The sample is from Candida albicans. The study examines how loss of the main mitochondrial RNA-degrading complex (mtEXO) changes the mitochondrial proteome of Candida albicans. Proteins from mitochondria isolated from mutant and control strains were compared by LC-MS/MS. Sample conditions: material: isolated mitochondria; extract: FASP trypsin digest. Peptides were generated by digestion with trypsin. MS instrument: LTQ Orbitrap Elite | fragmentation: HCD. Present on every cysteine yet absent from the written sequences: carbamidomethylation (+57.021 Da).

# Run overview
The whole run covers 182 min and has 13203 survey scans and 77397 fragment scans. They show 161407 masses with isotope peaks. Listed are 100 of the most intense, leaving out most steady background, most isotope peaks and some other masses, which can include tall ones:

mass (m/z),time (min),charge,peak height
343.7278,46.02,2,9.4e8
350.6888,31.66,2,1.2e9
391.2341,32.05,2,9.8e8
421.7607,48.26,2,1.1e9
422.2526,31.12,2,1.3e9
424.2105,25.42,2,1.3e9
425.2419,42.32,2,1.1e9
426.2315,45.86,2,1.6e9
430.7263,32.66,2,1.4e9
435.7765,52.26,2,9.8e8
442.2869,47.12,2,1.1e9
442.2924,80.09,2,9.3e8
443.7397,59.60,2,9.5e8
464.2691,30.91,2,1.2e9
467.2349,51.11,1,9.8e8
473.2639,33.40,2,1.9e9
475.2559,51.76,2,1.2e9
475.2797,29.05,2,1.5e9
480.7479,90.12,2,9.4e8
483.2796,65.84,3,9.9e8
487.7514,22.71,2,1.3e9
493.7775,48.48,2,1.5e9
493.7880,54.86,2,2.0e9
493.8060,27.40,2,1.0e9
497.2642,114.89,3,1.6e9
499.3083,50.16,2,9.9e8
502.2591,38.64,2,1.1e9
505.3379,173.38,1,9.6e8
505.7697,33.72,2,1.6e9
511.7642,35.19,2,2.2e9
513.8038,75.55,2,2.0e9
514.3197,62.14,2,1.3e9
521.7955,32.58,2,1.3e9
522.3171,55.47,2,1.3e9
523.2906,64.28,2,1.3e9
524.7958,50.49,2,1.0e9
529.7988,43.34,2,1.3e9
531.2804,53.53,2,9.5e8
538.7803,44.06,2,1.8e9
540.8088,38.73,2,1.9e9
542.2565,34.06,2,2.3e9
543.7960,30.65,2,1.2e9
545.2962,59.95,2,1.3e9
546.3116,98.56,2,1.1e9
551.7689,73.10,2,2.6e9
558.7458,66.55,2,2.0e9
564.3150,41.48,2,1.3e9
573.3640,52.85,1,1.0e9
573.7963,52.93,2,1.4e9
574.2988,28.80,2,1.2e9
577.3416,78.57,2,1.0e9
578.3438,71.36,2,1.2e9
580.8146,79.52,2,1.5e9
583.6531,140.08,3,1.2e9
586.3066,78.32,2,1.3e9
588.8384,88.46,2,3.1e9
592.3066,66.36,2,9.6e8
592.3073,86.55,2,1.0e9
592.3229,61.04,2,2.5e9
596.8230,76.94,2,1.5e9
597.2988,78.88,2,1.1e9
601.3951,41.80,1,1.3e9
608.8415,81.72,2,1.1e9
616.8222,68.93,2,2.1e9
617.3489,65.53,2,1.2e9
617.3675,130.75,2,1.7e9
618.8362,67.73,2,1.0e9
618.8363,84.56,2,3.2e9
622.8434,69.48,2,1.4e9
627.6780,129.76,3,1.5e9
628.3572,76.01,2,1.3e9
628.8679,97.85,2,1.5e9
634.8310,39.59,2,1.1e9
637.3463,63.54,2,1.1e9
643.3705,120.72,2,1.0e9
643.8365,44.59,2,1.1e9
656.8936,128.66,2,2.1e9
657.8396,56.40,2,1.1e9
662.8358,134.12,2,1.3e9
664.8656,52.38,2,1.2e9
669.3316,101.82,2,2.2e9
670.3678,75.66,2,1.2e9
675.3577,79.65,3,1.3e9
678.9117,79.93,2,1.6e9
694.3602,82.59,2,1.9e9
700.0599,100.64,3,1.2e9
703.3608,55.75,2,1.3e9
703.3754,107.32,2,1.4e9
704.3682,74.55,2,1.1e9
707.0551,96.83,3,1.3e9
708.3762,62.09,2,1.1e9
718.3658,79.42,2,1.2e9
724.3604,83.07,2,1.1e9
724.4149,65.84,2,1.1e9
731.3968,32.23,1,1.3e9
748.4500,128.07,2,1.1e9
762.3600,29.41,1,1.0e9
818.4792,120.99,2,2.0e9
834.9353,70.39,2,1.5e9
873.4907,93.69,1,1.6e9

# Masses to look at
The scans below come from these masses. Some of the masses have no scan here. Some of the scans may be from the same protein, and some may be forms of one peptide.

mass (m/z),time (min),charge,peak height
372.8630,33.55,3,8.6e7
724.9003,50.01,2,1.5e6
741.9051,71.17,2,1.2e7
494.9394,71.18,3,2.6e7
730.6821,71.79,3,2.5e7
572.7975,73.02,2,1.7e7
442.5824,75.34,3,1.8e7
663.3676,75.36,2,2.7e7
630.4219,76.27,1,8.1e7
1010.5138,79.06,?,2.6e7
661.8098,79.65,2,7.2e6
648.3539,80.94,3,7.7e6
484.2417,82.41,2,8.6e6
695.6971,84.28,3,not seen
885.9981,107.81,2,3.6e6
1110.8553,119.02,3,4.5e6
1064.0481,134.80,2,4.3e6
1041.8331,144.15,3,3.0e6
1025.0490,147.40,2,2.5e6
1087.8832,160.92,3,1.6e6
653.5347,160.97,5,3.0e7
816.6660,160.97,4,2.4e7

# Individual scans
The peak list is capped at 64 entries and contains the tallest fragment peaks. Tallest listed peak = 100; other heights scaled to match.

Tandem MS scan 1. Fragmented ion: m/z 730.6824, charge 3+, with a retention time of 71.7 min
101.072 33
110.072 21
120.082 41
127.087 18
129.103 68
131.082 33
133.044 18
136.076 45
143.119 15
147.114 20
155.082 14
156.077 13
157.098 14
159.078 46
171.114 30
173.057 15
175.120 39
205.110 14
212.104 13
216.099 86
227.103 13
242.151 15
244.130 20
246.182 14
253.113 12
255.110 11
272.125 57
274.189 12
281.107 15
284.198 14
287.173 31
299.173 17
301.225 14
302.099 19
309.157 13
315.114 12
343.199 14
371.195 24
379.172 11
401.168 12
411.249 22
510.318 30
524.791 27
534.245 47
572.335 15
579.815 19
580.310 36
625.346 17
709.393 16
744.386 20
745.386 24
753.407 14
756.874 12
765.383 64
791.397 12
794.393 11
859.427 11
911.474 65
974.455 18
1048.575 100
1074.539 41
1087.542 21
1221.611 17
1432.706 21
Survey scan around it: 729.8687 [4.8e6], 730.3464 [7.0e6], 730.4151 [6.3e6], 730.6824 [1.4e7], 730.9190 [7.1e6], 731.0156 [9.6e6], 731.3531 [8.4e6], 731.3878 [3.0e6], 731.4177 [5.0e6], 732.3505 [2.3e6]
Hits:
#1 SAGVGACGPPNFYGTQDVHVR with an M+1 precursor [99%]
Assigned peaks: imm. Q (101.072), imm. H (110.072), imm. F (120.082), a2 (131.082), imm. C(cam) (133.044), imm. Y (136.076), b2 (159.078), y1 (175.120), b3 (216.099), y2 (274.189), int(PPN) (309.157), int(CGP) (315.114), y3 (411.249), y4 (510.318), y5 (625.346), y6 (753.407), y13-NH3 2+ (756.874), y13 2+ (765.383), y8 (911.474), y9 (1074.539), y10 (1221.611), y12 (1432.706)

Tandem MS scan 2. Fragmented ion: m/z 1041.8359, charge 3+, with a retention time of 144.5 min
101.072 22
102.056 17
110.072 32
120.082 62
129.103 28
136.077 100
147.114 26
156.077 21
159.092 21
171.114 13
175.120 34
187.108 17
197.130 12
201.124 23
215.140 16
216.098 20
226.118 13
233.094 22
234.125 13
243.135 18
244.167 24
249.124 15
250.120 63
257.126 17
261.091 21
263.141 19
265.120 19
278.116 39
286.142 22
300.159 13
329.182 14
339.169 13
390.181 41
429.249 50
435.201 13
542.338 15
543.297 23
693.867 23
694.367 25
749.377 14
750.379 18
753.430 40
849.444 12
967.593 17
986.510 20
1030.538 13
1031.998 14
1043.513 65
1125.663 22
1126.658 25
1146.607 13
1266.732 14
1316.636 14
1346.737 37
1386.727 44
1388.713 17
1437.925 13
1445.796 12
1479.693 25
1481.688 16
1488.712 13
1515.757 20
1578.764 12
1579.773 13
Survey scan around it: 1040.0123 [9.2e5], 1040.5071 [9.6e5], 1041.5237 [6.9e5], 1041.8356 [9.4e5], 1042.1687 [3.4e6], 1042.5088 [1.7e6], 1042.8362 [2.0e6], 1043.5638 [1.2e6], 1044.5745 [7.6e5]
Hits:
#1 NYSDYEFFTISQIEPGFVHVQYTNPK [90%]
Assigned peaks: imm. Q (101.072), imm. E (102.056), imm. H (110.072), imm. F (120.082), y1-H2O (129.103), imm. Y (136.077), y1 (147.114), y2 (244.167), a2 (250.120), b2-NH3 (261.091), b2 (278.116), int(ISQ) (329.182), y9 2+ (543.297), y12 2+ (693.867), y12 2+ isotope (694.367), y13-H2O 2+ (749.377), y6 (750.379), y7 (849.444), y8 (986.510), y12 (1386.727), y13 (1515.757)

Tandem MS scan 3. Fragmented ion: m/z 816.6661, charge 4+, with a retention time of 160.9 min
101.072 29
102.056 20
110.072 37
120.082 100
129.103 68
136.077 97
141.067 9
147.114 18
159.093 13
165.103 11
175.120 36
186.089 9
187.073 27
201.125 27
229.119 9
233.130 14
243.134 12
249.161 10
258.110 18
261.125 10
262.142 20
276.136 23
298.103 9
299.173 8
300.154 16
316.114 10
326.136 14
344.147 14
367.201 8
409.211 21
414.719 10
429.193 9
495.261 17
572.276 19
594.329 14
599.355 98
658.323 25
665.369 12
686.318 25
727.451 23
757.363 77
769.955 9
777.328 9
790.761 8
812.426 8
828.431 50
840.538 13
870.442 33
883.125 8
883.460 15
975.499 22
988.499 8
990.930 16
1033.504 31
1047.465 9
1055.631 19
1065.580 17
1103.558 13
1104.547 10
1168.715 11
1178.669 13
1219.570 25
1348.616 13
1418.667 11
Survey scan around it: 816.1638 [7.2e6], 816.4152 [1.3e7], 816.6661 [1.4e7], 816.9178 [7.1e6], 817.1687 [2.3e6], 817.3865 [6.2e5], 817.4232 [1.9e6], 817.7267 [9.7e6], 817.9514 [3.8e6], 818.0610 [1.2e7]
Hits:
#1 ADIEWYDHNDVDHLEQILSQLKPVLDR with an M+2 precursor [90%]
Assigned peaks: imm. Q (101.072), imm. E (102.056), imm. H (110.072), imm. Y (136.077), imm. W (159.093), y1 (175.120), b2 (187.073), b3 (300.154), y5 (599.355), y6 (727.451), y13 2+ (769.955), y7 (840.538), y22 3+ (883.125), y22 3+ isotope (883.460), b16 2+ (990.930), b17 2+ (1047.465), y9 (1055.631), y10 (1168.715)

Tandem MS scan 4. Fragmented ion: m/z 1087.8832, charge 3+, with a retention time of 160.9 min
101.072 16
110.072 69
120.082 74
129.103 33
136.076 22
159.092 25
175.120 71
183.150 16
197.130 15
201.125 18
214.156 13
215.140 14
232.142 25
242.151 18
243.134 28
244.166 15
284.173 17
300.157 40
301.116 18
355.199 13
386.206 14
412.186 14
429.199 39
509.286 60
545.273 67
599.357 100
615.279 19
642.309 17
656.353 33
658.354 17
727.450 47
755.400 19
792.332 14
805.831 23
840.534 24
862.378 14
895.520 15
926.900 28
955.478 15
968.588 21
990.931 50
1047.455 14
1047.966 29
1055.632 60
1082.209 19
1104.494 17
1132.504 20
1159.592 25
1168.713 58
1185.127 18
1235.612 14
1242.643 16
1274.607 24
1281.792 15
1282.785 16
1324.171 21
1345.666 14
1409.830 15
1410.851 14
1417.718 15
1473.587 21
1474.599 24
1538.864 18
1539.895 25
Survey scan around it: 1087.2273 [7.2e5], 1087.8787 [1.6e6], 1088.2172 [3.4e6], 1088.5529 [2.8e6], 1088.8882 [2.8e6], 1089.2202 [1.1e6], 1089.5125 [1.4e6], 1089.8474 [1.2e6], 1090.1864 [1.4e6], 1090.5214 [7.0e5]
Hits:
#1 ADIEWYDHNDVDHLEQILSQLKPVLDR [99%]
Assigned peaks: imm. Q (101.072), imm. H (110.072), imm. Y (136.076), imm. W (159.092), y1 (175.120), int(PV) (197.130), int(LS) (201.125), int(QI-CO) (214.156), int(IE-CO) (215.140), int(QI) (242.151), int(IE) (243.134), b3 (300.157), y3-NH3 (386.206), b4 (429.199), y5 (599.357), b5 (615.279), y6 (727.450), b13 2+ (805.831), y7 (840.534), b14 2+ (862.378), b15 2+ (926.900), y8 (968.588), b16 2+ (990.931), b17 2+ (1047.455), b17 2+ isotope (1047.966), y9 (1055.632), precursor-NH3 3+ (1082.209), y10 (1168.713), y20 2+ (1185.127), y21 2+ (1242.643), y11 (1281.792), y11 isotope (1282.785), y22 2+ (1324.171), y12 (1409.830), b12 (1473.587), b12 isotope (1474.599), y13 (1538.864)

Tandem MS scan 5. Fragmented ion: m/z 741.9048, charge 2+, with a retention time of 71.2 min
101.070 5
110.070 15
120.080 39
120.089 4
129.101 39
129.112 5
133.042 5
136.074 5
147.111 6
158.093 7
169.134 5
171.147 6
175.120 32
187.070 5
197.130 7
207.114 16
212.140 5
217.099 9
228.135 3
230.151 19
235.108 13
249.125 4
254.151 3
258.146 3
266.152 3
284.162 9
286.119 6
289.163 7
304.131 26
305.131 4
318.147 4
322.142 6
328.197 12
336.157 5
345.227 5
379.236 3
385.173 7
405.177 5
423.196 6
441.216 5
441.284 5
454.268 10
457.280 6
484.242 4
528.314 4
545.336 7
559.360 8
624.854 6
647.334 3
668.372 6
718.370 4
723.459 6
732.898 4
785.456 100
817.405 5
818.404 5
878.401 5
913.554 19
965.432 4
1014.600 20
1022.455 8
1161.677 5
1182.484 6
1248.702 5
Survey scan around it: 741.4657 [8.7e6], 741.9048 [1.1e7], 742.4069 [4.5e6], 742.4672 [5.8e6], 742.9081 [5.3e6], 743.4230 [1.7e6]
Hits:
#1 FSSFTKPETIGLR [99%]
Assigned peaks: imm. F (120.080), y1-NH3 (158.093), y1 (175.120), a2 (207.114), int(TK-H2O) (212.140), b2-H2O (217.099), int(TK) (230.151), b2 (235.108), int(FT) (249.125), b3-H2O (304.131), int(SFT-H2O) (318.147), b3 (322.142), y3-NH3 (328.197), int(SFT) (336.157), y3 (345.227), y4-NH3 (441.284), y8 2+ (457.280), y5 (559.360), y11 2+ (624.854), y12 2+ (668.372), precursor-H2O 2+ (732.898), y7 (785.456), y8 (913.554), y9 (1014.600), y10 (1161.677), y11 (1248.702)

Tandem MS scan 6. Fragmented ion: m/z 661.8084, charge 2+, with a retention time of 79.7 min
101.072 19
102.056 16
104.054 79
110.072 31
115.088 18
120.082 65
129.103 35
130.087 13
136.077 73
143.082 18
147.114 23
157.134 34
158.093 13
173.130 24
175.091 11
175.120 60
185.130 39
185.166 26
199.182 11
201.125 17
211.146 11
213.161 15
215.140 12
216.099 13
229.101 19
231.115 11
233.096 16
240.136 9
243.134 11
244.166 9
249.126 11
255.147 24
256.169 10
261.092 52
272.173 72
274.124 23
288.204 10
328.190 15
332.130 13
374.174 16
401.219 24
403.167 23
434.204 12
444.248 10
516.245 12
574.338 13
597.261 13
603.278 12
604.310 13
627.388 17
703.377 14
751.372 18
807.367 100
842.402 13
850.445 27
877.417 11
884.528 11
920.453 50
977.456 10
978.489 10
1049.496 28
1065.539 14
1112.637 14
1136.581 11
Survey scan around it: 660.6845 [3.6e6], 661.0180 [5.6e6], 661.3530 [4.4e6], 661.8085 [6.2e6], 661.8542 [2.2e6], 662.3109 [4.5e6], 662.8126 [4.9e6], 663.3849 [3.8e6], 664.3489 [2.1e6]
Hits:
#1 AAMELFGSDEPR [99%]
Assigned peaks: imm. E (102.056), imm. M (104.054), a2 (115.088), imm. F (120.082), b2 (143.082), y1-NH3 (158.093), y1 (175.120), int(EL-CO) (215.140), int(ME-CO) (233.096), int(EL) (243.134), y2-NH3 (255.147), int(ME) (261.092), y2 (272.173), b3 (274.124), int(AME) (332.130), int(MEL) (374.174), y3 (401.219), b4 (403.167), y5 (603.278), y8 (920.453), y9 (1049.496)
Looks chimeric with: ALASQFETLANR (2+), giving b2 (185.130), b3 (256.169), y5 (574.338), y6 (703.377), y7 (850.445), y9 (1065.539), y10 (1136.581)

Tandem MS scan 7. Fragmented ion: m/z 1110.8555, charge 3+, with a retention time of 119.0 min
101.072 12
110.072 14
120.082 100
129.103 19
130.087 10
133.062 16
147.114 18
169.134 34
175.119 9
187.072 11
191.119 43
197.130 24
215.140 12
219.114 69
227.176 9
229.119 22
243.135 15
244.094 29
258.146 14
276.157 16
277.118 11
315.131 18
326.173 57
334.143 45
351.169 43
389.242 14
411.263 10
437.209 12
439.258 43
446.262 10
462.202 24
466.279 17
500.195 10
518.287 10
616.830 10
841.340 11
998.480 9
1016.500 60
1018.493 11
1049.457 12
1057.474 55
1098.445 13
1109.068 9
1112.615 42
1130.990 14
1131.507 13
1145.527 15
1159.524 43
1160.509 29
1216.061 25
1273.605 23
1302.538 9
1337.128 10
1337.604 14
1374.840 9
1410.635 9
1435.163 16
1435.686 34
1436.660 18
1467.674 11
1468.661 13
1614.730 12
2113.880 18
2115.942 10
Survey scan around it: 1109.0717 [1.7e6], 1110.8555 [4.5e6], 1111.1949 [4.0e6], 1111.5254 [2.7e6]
Hits:
#1 FADQPVEILGFPCNQFGHQEPGTNEEIEK [99%]
Assigned peaks: imm. Q (101.072), imm. H (110.072), imm. F (120.082), y1-H2O (129.103), y1-NH3 (130.087), y1 (147.114), int(PV-CO) (169.134), int(AD) (187.072), a2 (191.119), int(PV) (197.130), int(EI-CO) (215.140), b2 (219.114), int(IL) (227.176), int(VE) (229.119), int(EI) (243.135), int(DQ) (244.094), y2-H2O (258.146), y2 (276.157), int(ADQ) (315.131), int(PVE) (326.173), b3 (334.143), y3 (389.242), int(PVEI) (439.258), b4 (462.202), int(PCNQ) (500.195), y4 (518.287), y9-H2O (998.480), y9 (1016.500), y18 2+ (1057.474), y19 2+ (1130.990), y10 (1145.527), y20 2+ (1159.524), y21 2+ (1216.061), y11 (1273.605), y23 2+ (1337.128), y12 (1410.635), y25 2+ (1435.163), y13 (1467.674), y14 (1614.730)

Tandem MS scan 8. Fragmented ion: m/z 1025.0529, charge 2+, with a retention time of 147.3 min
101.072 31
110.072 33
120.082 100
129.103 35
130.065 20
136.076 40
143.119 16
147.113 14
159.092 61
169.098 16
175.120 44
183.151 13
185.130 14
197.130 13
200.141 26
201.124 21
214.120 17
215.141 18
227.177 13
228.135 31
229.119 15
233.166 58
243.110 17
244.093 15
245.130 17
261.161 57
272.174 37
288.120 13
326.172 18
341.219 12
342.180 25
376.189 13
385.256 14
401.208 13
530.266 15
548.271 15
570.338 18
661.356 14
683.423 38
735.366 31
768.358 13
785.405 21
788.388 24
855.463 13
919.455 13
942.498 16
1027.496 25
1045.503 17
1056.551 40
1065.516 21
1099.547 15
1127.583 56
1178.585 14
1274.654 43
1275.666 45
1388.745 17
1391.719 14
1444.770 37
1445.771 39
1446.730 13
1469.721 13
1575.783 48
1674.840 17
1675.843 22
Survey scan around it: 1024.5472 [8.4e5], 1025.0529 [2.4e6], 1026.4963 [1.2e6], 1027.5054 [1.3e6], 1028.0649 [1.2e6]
Hits:
#1 FIITEGLFANSGDIANLPR with an M+1 precursor [99%]
Assigned peaks: imm. F (120.082), y1 (175.120), a2 (233.166), b2 (261.161), y2 (272.174), int(TEG) (288.120), y3 (385.256), int(ITEG) (401.208), y5 (570.338), b6 (661.356), y6 (683.423), y8 (855.463), y9 (942.498), y10 (1056.551), y11 (1127.583), y12 (1274.654), y12 isotope (1275.666), y14 (1444.770), y14 isotope (1445.771), y16 (1674.840), y16 isotope (1675.843)

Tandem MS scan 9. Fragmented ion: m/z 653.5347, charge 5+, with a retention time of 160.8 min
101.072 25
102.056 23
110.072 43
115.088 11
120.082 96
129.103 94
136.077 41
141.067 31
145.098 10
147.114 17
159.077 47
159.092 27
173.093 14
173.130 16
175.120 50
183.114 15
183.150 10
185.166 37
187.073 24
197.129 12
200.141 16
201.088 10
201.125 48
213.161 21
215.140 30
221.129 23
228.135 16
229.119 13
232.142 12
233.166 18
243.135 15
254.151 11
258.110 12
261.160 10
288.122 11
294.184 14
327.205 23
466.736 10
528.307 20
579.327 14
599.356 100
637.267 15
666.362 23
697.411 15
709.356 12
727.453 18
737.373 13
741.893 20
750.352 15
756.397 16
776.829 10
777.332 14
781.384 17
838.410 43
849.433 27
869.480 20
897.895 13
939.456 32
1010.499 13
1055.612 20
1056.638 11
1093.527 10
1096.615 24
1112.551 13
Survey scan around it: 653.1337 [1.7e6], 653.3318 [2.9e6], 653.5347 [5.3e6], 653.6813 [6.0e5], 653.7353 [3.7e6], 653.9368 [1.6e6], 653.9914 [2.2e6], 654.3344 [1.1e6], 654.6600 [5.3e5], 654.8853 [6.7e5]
Hits:
#1 ADIEWYDHNDVDHLEQILSQLKPVLDR with an M+2 precursor [60%]
Assigned peaks: imm. Q (101.072), imm. E (102.056), imm. H (110.072), imm. Y (136.077), a2 (159.077), imm. W (159.092), y1 (175.120), b2 (187.073), y5 (599.356), y6 (727.453)

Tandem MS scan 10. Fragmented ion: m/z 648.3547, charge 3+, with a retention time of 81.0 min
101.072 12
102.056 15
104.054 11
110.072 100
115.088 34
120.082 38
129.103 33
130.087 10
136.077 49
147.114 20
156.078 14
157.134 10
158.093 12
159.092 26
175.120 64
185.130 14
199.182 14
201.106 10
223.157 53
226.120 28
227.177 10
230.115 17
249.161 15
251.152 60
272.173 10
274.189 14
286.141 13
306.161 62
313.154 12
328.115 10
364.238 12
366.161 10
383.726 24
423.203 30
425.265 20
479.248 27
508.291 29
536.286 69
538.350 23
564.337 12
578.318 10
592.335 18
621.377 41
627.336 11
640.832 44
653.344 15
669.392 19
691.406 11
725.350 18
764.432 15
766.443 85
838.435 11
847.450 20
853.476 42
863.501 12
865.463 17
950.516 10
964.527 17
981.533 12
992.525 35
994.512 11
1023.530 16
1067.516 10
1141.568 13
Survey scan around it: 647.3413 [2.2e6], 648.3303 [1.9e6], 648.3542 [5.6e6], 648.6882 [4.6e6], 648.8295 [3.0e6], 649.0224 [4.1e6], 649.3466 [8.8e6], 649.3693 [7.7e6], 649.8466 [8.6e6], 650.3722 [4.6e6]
Hits:
#1 LPMHIVSSPQSPMIHLR [99%]
Assigned peaks: imm. Q (101.072), imm. M (104.054), imm. H (110.072), y1-NH3 (158.093), y1 (175.120), int(SPQ) (313.154), int(IHL) (364.238), int(PMH) (366.161), y6 2+ (383.726), y3 (425.265), b4 (479.248), y4 (538.350), a5 (564.337), int(PMHIV) (578.318), b5 (592.335), y5 (669.392), b6 (691.406), y6 (766.443), b8-H2O (847.450), y7 (853.476), b8 (865.463), y8 (981.533)

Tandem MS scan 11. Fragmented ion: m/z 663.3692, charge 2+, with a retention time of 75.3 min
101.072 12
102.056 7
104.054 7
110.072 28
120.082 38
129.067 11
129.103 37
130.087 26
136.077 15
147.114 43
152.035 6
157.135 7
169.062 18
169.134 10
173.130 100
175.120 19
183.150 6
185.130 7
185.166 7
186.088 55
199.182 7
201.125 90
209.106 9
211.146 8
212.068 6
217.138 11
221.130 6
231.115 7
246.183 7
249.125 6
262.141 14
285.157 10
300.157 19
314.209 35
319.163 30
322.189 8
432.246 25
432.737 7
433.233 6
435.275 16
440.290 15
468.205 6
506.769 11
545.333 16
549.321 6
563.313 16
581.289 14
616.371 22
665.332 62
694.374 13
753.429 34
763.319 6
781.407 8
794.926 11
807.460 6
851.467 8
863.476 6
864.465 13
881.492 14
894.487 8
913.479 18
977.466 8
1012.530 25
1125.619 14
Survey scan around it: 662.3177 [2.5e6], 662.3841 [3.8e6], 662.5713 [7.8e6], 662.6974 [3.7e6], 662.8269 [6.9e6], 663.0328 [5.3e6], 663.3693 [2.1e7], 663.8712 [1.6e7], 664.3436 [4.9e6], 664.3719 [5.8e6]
Hits:
#1 SLLMQHALLGDK [99%]
Assigned peaks: imm. Q (101.072), imm. M (104.054), imm. H (110.072), y1-H2O (129.103), y1-NH3 (130.087), y1 (147.114), int(AL-CO) (157.135), a2 (173.130), int(AL) (185.130), b2 (201.125), int(HA) (209.106), y2 (262.141), b3 (314.209), y3 (319.163), int(HAL) (322.189), y4 (432.246), y8-NH3 2+ (432.737), int(HALL) (435.275), int(MQHA) (468.205), y9 2+ (506.769), y5 (545.333), y10 2+ (563.313), y6 (616.371), y7 (753.429), b7 (781.407), y8-H2O (863.476), y8-NH3 (864.465), y8 (881.492), b8 (894.487), y9 (1012.530), y10 (1125.619)

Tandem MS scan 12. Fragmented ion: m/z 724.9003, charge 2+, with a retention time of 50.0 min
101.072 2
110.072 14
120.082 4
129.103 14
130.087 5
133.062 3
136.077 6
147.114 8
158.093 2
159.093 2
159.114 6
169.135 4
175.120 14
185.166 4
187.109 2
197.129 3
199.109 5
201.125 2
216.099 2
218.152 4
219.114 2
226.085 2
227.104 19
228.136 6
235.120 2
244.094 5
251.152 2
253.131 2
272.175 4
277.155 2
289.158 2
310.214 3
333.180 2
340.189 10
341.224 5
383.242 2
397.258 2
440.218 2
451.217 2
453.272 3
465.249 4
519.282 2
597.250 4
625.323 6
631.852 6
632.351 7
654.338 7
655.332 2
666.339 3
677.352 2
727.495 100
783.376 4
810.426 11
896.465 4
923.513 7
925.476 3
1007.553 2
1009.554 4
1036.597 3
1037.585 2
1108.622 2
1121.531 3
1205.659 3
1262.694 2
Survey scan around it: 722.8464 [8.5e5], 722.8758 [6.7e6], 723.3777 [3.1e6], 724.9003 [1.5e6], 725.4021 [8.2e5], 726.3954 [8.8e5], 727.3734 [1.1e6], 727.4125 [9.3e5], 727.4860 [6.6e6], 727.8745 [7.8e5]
Hits:
#1 SVPEIIGQNGAHVK [90%]
Assigned peaks: imm. Q (101.072), imm. H (110.072), y1-H2O (129.103), y1-NH3 (130.087), y1 (147.114), a2 (159.114), b2 (187.109), y3 (383.242), y12 2+ (631.852), y12 2+ isotope (632.351), y8 (810.426), y9 (923.513), y10 (1036.597), y12 (1262.694)

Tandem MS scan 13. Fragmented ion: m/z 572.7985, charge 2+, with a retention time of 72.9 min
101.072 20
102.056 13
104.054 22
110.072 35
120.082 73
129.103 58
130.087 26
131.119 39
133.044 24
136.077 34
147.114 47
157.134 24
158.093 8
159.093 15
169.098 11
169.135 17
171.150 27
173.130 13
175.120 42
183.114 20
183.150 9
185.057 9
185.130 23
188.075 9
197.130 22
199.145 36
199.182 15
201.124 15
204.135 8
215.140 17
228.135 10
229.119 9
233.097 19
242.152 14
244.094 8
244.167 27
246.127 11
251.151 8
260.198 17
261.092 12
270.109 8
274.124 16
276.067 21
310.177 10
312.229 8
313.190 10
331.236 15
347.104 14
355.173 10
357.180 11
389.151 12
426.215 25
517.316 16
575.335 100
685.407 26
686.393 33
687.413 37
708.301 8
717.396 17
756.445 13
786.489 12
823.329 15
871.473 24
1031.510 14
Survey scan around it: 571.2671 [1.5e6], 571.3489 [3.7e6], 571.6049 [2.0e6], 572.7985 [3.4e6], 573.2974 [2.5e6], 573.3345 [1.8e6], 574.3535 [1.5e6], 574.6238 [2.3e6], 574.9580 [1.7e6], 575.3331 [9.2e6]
Hits:
#1 ICDAPAWAIK [99%]
Assigned peaks: y1-H2O (129.103), y1-NH3 (130.087), imm. C(cam) (133.044), y1 (147.114), imm. W (159.093), a2 (246.127), y2 (260.198), b2 (274.124), y3 (331.236), b3 (389.151), y4 (517.316), y6 (685.407), y7 (756.445), y8 (871.473), y9 (1031.510)

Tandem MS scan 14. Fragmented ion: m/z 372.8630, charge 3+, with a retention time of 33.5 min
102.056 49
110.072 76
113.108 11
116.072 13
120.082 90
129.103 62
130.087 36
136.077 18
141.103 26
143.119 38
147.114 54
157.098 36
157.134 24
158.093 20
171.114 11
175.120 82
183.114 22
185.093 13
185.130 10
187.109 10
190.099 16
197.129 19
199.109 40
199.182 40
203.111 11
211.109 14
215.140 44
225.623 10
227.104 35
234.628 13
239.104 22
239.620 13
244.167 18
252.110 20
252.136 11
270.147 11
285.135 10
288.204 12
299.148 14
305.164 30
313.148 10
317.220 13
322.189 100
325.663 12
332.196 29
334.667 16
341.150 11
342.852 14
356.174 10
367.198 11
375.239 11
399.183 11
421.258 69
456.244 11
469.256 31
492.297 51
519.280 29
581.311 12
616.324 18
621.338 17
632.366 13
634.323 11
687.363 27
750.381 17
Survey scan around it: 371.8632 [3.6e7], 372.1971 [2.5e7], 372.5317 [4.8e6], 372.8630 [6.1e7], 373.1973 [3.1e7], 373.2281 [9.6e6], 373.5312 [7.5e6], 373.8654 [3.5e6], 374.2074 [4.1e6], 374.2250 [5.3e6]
Hits:
#1 GLPEHYGVSR with an M+2 precursor [20%]
#2 LTSPGSNQANK [10%]
Assigned peaks (first sequence): imm. E (102.056), imm. H (110.072), imm. Y (136.077), a2 (143.119), y1-NH3 (158.093), b2 (171.114), y1 (175.120), y5 (581.311)

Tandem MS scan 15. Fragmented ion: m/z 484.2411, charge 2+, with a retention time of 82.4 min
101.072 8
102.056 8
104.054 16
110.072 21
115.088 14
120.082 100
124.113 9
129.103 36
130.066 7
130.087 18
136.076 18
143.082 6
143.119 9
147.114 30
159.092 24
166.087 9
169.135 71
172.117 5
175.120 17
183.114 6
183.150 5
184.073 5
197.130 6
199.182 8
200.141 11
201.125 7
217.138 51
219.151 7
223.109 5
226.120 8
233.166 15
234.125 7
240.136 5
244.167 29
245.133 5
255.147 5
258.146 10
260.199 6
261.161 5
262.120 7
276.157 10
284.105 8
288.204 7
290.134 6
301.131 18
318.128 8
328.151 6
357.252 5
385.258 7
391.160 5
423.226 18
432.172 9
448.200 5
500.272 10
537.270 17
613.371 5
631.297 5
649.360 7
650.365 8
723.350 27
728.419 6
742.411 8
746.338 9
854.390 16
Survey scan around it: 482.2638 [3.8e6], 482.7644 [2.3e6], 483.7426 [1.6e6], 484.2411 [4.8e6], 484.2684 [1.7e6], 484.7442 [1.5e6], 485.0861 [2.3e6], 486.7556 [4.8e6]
Hits:
#1 IMWNFEK [99%]
Assigned peaks: imm. E (102.056), imm. M (104.054), imm. F (120.082), y1-H2O (129.103), y1-NH3 (130.087), y1 (147.114), imm. W (159.092), a2 (217.138), b2 (245.133), y2-H2O (258.146), y2 (276.157), int(NFE) (391.160), y3 (423.226), int(MWN) (432.172), int(WNF) (448.200), y4 (537.270), y5 (723.350), y6 (854.390)

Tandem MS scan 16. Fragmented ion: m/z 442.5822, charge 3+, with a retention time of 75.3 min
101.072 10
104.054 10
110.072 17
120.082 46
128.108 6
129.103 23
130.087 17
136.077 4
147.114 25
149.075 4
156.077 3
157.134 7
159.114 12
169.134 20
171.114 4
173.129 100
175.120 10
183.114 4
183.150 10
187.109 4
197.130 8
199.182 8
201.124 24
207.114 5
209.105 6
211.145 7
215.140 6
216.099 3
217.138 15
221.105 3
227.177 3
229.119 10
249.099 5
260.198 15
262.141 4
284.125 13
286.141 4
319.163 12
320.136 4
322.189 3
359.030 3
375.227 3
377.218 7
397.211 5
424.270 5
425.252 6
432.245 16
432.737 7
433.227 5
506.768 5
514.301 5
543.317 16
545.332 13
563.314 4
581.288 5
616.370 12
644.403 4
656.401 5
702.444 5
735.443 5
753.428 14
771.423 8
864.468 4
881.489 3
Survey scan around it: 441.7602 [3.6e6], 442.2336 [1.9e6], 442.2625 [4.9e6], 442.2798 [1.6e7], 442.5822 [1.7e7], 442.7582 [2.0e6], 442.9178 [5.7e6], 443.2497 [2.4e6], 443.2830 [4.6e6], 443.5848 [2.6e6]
The same neutral mass as scan 11, at another charge and at about the same time. Recurring here: that scan's y3, y4, y5, y6, y7, y8, y9 2+ and y10 2+.
Hits:
#1 SLLMQHALLGDK [99%]
Assigned peaks: imm. Q (101.072), imm. M (104.054), imm. H (110.072), y1-H2O (129.103), y1-NH3 (130.087), y1 (147.114), int(LG) (171.114), a2 (173.129), b2-H2O (183.114), int(LL-CO) (199.182), b2 (201.124), int(HA) (209.105), int(LL) (227.177), y2 (262.141), int(LGD) (286.141), y3 (319.163), int(HAL) (322.189), y7 2+ (377.218), y4 (432.245), y8-NH3 2+ (432.737), y9 2+ (506.768), y5 (545.332), y10 2+ (563.314), y6 (616.370), y7 (753.428), y8-NH3 (864.468), y8 (881.489)

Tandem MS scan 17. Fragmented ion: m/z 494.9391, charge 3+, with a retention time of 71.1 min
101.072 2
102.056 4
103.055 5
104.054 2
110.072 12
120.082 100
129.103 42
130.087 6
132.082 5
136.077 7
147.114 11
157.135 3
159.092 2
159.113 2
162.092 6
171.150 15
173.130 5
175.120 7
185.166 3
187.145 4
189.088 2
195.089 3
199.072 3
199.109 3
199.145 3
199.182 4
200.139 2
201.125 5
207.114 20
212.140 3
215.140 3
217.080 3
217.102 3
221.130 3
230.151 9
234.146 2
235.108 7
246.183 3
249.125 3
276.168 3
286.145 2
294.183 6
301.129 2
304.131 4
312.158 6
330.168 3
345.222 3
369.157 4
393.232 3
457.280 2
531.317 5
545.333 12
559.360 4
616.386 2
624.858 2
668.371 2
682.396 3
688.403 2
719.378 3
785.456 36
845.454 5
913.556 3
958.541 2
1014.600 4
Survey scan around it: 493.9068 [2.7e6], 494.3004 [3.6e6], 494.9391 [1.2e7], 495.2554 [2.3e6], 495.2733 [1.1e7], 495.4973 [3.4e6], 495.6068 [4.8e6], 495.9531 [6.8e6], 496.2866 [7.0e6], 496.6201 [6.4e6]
Same neutral mass as scan 5, in a different charge state and at about the same time. Recurring here: that scan's y1, y5, y7, y8, y8 2+, y9, y11 2+ and y12 2+.
Hits:
#1 FSSFTKPETIGLR [99%]
Assigned peaks: imm. E (102.056), imm. F (120.082), y1 (175.120), int(TI-CO) (187.145), a2 (207.114), int(TK-H2O) (212.140), int(TI) (215.140), int(FT-CO) (221.130), int(TK) (230.151), b2 (235.108), int(FT) (249.125), b3-H2O (304.131), y7 2+ (393.232), y8 2+ (457.280), y5 (559.360), y11 2+ (624.858), y12 2+ (668.371), y6 (688.403), y7 (785.456), y8 (913.556), y9 (1014.600)

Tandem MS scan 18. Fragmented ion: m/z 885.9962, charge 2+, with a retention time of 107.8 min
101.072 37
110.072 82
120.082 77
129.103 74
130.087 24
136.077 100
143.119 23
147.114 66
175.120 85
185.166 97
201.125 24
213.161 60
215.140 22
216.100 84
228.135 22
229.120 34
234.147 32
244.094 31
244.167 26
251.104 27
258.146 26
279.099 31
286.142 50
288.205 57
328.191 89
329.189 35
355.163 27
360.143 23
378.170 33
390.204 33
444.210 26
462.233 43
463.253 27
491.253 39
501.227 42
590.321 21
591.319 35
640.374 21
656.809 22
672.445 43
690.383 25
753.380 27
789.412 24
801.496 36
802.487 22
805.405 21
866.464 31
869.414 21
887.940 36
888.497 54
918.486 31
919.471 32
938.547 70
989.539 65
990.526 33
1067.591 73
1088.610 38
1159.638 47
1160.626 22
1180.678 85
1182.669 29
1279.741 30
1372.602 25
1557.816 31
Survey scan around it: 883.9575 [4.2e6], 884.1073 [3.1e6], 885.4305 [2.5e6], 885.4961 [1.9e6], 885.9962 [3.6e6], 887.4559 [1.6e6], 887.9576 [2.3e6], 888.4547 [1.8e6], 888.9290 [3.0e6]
Hits:
#1 VIDYVLEHEGILITR with an M+1 precursor [99%]
Assigned peaks: imm. H (110.072), imm. Y (136.077), y1 (175.120), a2 (185.166), b2 (213.161), b3 (328.191), int(DYV) (378.170), b4 (491.253), b5 (590.321), b5 isotope (591.319), y11 2+ (640.374), y6 (672.445), y7 (801.496), y8 (938.547), y9 (1067.591), y10 (1180.678), y11 (1279.741)

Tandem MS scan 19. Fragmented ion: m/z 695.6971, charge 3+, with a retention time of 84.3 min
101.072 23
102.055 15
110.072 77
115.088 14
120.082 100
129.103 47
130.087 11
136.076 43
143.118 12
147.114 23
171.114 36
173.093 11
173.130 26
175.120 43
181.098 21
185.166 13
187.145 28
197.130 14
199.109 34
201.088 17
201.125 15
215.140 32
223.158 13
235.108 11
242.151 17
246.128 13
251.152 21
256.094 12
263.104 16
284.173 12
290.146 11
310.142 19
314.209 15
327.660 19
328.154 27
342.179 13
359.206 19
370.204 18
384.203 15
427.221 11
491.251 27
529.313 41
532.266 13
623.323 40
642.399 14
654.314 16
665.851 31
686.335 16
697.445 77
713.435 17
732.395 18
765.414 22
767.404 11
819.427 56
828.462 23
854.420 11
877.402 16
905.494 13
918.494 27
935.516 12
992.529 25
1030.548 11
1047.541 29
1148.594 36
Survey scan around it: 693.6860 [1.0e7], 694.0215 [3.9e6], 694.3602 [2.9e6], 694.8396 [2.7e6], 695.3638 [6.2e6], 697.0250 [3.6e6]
Hits:
#1 HLHEHIVDFQDAIGIPSR with an M+1 precursor [99%]
Assigned peaks: imm. Q (101.072), imm. E (102.055), imm. H (110.072), imm. F (120.082), y1 (175.120), a2 (223.158), int(AIG) (242.151), b2 (251.152), b5 2+ (327.660), y3-NH3 (342.179), y3 (359.206), b3-H2O (370.204), b6 2+ (384.203), b8 2+ (491.251), y5 (529.313), y6 (642.399), b5 (654.314), b11 2+ (686.335), y7 (713.435), b6 (767.404), y8 (828.462)

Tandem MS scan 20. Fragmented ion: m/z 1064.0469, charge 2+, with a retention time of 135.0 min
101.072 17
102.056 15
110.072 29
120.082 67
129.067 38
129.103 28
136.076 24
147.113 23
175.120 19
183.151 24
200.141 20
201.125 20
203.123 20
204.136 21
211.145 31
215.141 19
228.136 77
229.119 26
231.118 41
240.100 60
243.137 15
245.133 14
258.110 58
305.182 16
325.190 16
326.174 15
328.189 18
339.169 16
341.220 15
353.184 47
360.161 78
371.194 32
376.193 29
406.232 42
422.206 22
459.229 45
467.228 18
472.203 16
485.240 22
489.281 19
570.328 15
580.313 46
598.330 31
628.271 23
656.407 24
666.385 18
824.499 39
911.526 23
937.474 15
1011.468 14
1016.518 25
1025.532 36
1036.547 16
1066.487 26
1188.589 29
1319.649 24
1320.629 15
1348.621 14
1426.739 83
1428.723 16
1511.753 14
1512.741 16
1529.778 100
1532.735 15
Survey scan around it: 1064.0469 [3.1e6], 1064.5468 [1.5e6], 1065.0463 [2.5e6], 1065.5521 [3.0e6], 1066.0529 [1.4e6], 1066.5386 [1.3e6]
Hits:
#1 EQLNLPLMYGNSTFITTGK [99%]
Assigned peaks: imm. Q (101.072), a1 (102.056), imm. F (120.082), y1-H2O (129.103), imm. Y (136.076), y1 (147.113), int(LP-CO) (183.151), int(LN-CO) (200.141), y2 (204.136), int(LP) (211.145), int(IT) (215.141), int(LN) (228.136), b2-H2O (240.100), int(LM) (245.133), b2 (258.110), y3 (305.182), int(NLP) (325.190), int(LNL) (341.220), b3-H2O (353.184), b3 (371.194), y4 (406.232), b4-H2O (467.228), b4 (485.240), a5 (570.328), b5-H2O (580.313), b5 (598.330), y6 (666.385), y10 (1025.532), y11 (1188.589), y12 (1319.649), y14-H2O (1511.753), y14-NH3 (1512.741), y14 (1529.778)

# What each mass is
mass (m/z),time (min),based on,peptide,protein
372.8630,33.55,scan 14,GLPEHYGVSR with an M+2 precursor (only a guess),"serine C-palmitoyltransferase (Q5A325), if the peptide is right"
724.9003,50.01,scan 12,SVPEIIGQNGAHVK,serine C-palmitoyltransferase (Q5A325)
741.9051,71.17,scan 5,FSSFTKPETIGLR,GPX2
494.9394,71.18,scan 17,FSSFTKPETIGLR,GPX2
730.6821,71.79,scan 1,SAGVGACGPPNFYGTQDVHVR with an M+1 precursor,serine C-palmitoyltransferase (Q5A325)
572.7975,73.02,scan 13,ICDAPAWAIK,Enoyl-CoA hydratase (Q5ADL1)
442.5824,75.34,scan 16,SLLMQHALLGDK,Enoyl-CoA hydratase (Q5ADL1)
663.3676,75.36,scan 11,SLLMQHALLGDK,Enoyl-CoA hydratase (Q5ADL1)
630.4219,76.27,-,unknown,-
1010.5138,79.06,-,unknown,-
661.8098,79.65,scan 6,AAMELFGSDEPR,Enoyl-CoA hydratase (Q5ADL1)
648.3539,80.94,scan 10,LPMHIVSSPQSPMIHLR,serine C-palmitoyltransferase (Q5A325)
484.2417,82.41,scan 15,IMWNFEK,GPX2
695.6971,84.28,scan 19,HLHEHIVDFQDAIGIPSR with an M+1 precursor,Enoyl-CoA hydratase (Q5ADL1)
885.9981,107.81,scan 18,VIDYVLEHEGILITR with an M+1 precursor,serine C-palmitoyltransferase (Q5A325)
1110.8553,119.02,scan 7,FADQPVEILGFPCNQFGHQEPGTNEEIEK,GPX2
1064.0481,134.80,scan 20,EQLNLPLMYGNSTFITTGK,serine C-palmitoyltransferase (Q5A325)
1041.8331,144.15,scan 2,NYSDYEFFTISQIEPGFVHVQYTNPK,Enoyl-CoA hydratase (Q5ADL1)
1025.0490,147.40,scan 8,FIITEGLFANSGDIANLPR with an M+1 precursor,serine C-palmitoyltransferase (Q5A325)
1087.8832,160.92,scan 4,ADIEWYDHNDVDHLEQILSQLKPVLDR,serine C-palmitoyltransferase (Q5A325)
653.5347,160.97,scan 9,ADIEWYDHNDVDHLEQILSQLKPVLDR with an M+2 precursor (uncertain),"serine C-palmitoyltransferase (Q5A325), if the peptide is right"
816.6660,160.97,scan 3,ADIEWYDHNDVDHLEQILSQLKPVLDR with an M+2 precursor,serine C-palmitoyltransferase (Q5A325)

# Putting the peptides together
- Scans 1, 3, 4, 8, 10, 12, 18 and 20: 7 peptides of serine C-palmitoyltransferase (CAALFM_CR08640CA, Q5A325). These scans cover residues 137-150, 183-203, 260-286, 294-312, 446-462, 469-487 and 509-523 of its 587 residues. Scans 9 and 14 may belong here too.
- Scans 2, 6, 11, 13, 16 and 19: 5 peptides of Enoyl-CoA hydratase (CAALFM_C306730WA, Q5ADL1). These scans cover residues 7-32, 79-90, 96-113, 175-186 and 219-228 of its 265 residues.
- Scans 5, 7, 15 and 17: 3 peptides of Glutathione peroxidase (GPX2, Q59WW8). These scans cover residues 52-80, 123-129 and 142-154 of its 163 residues.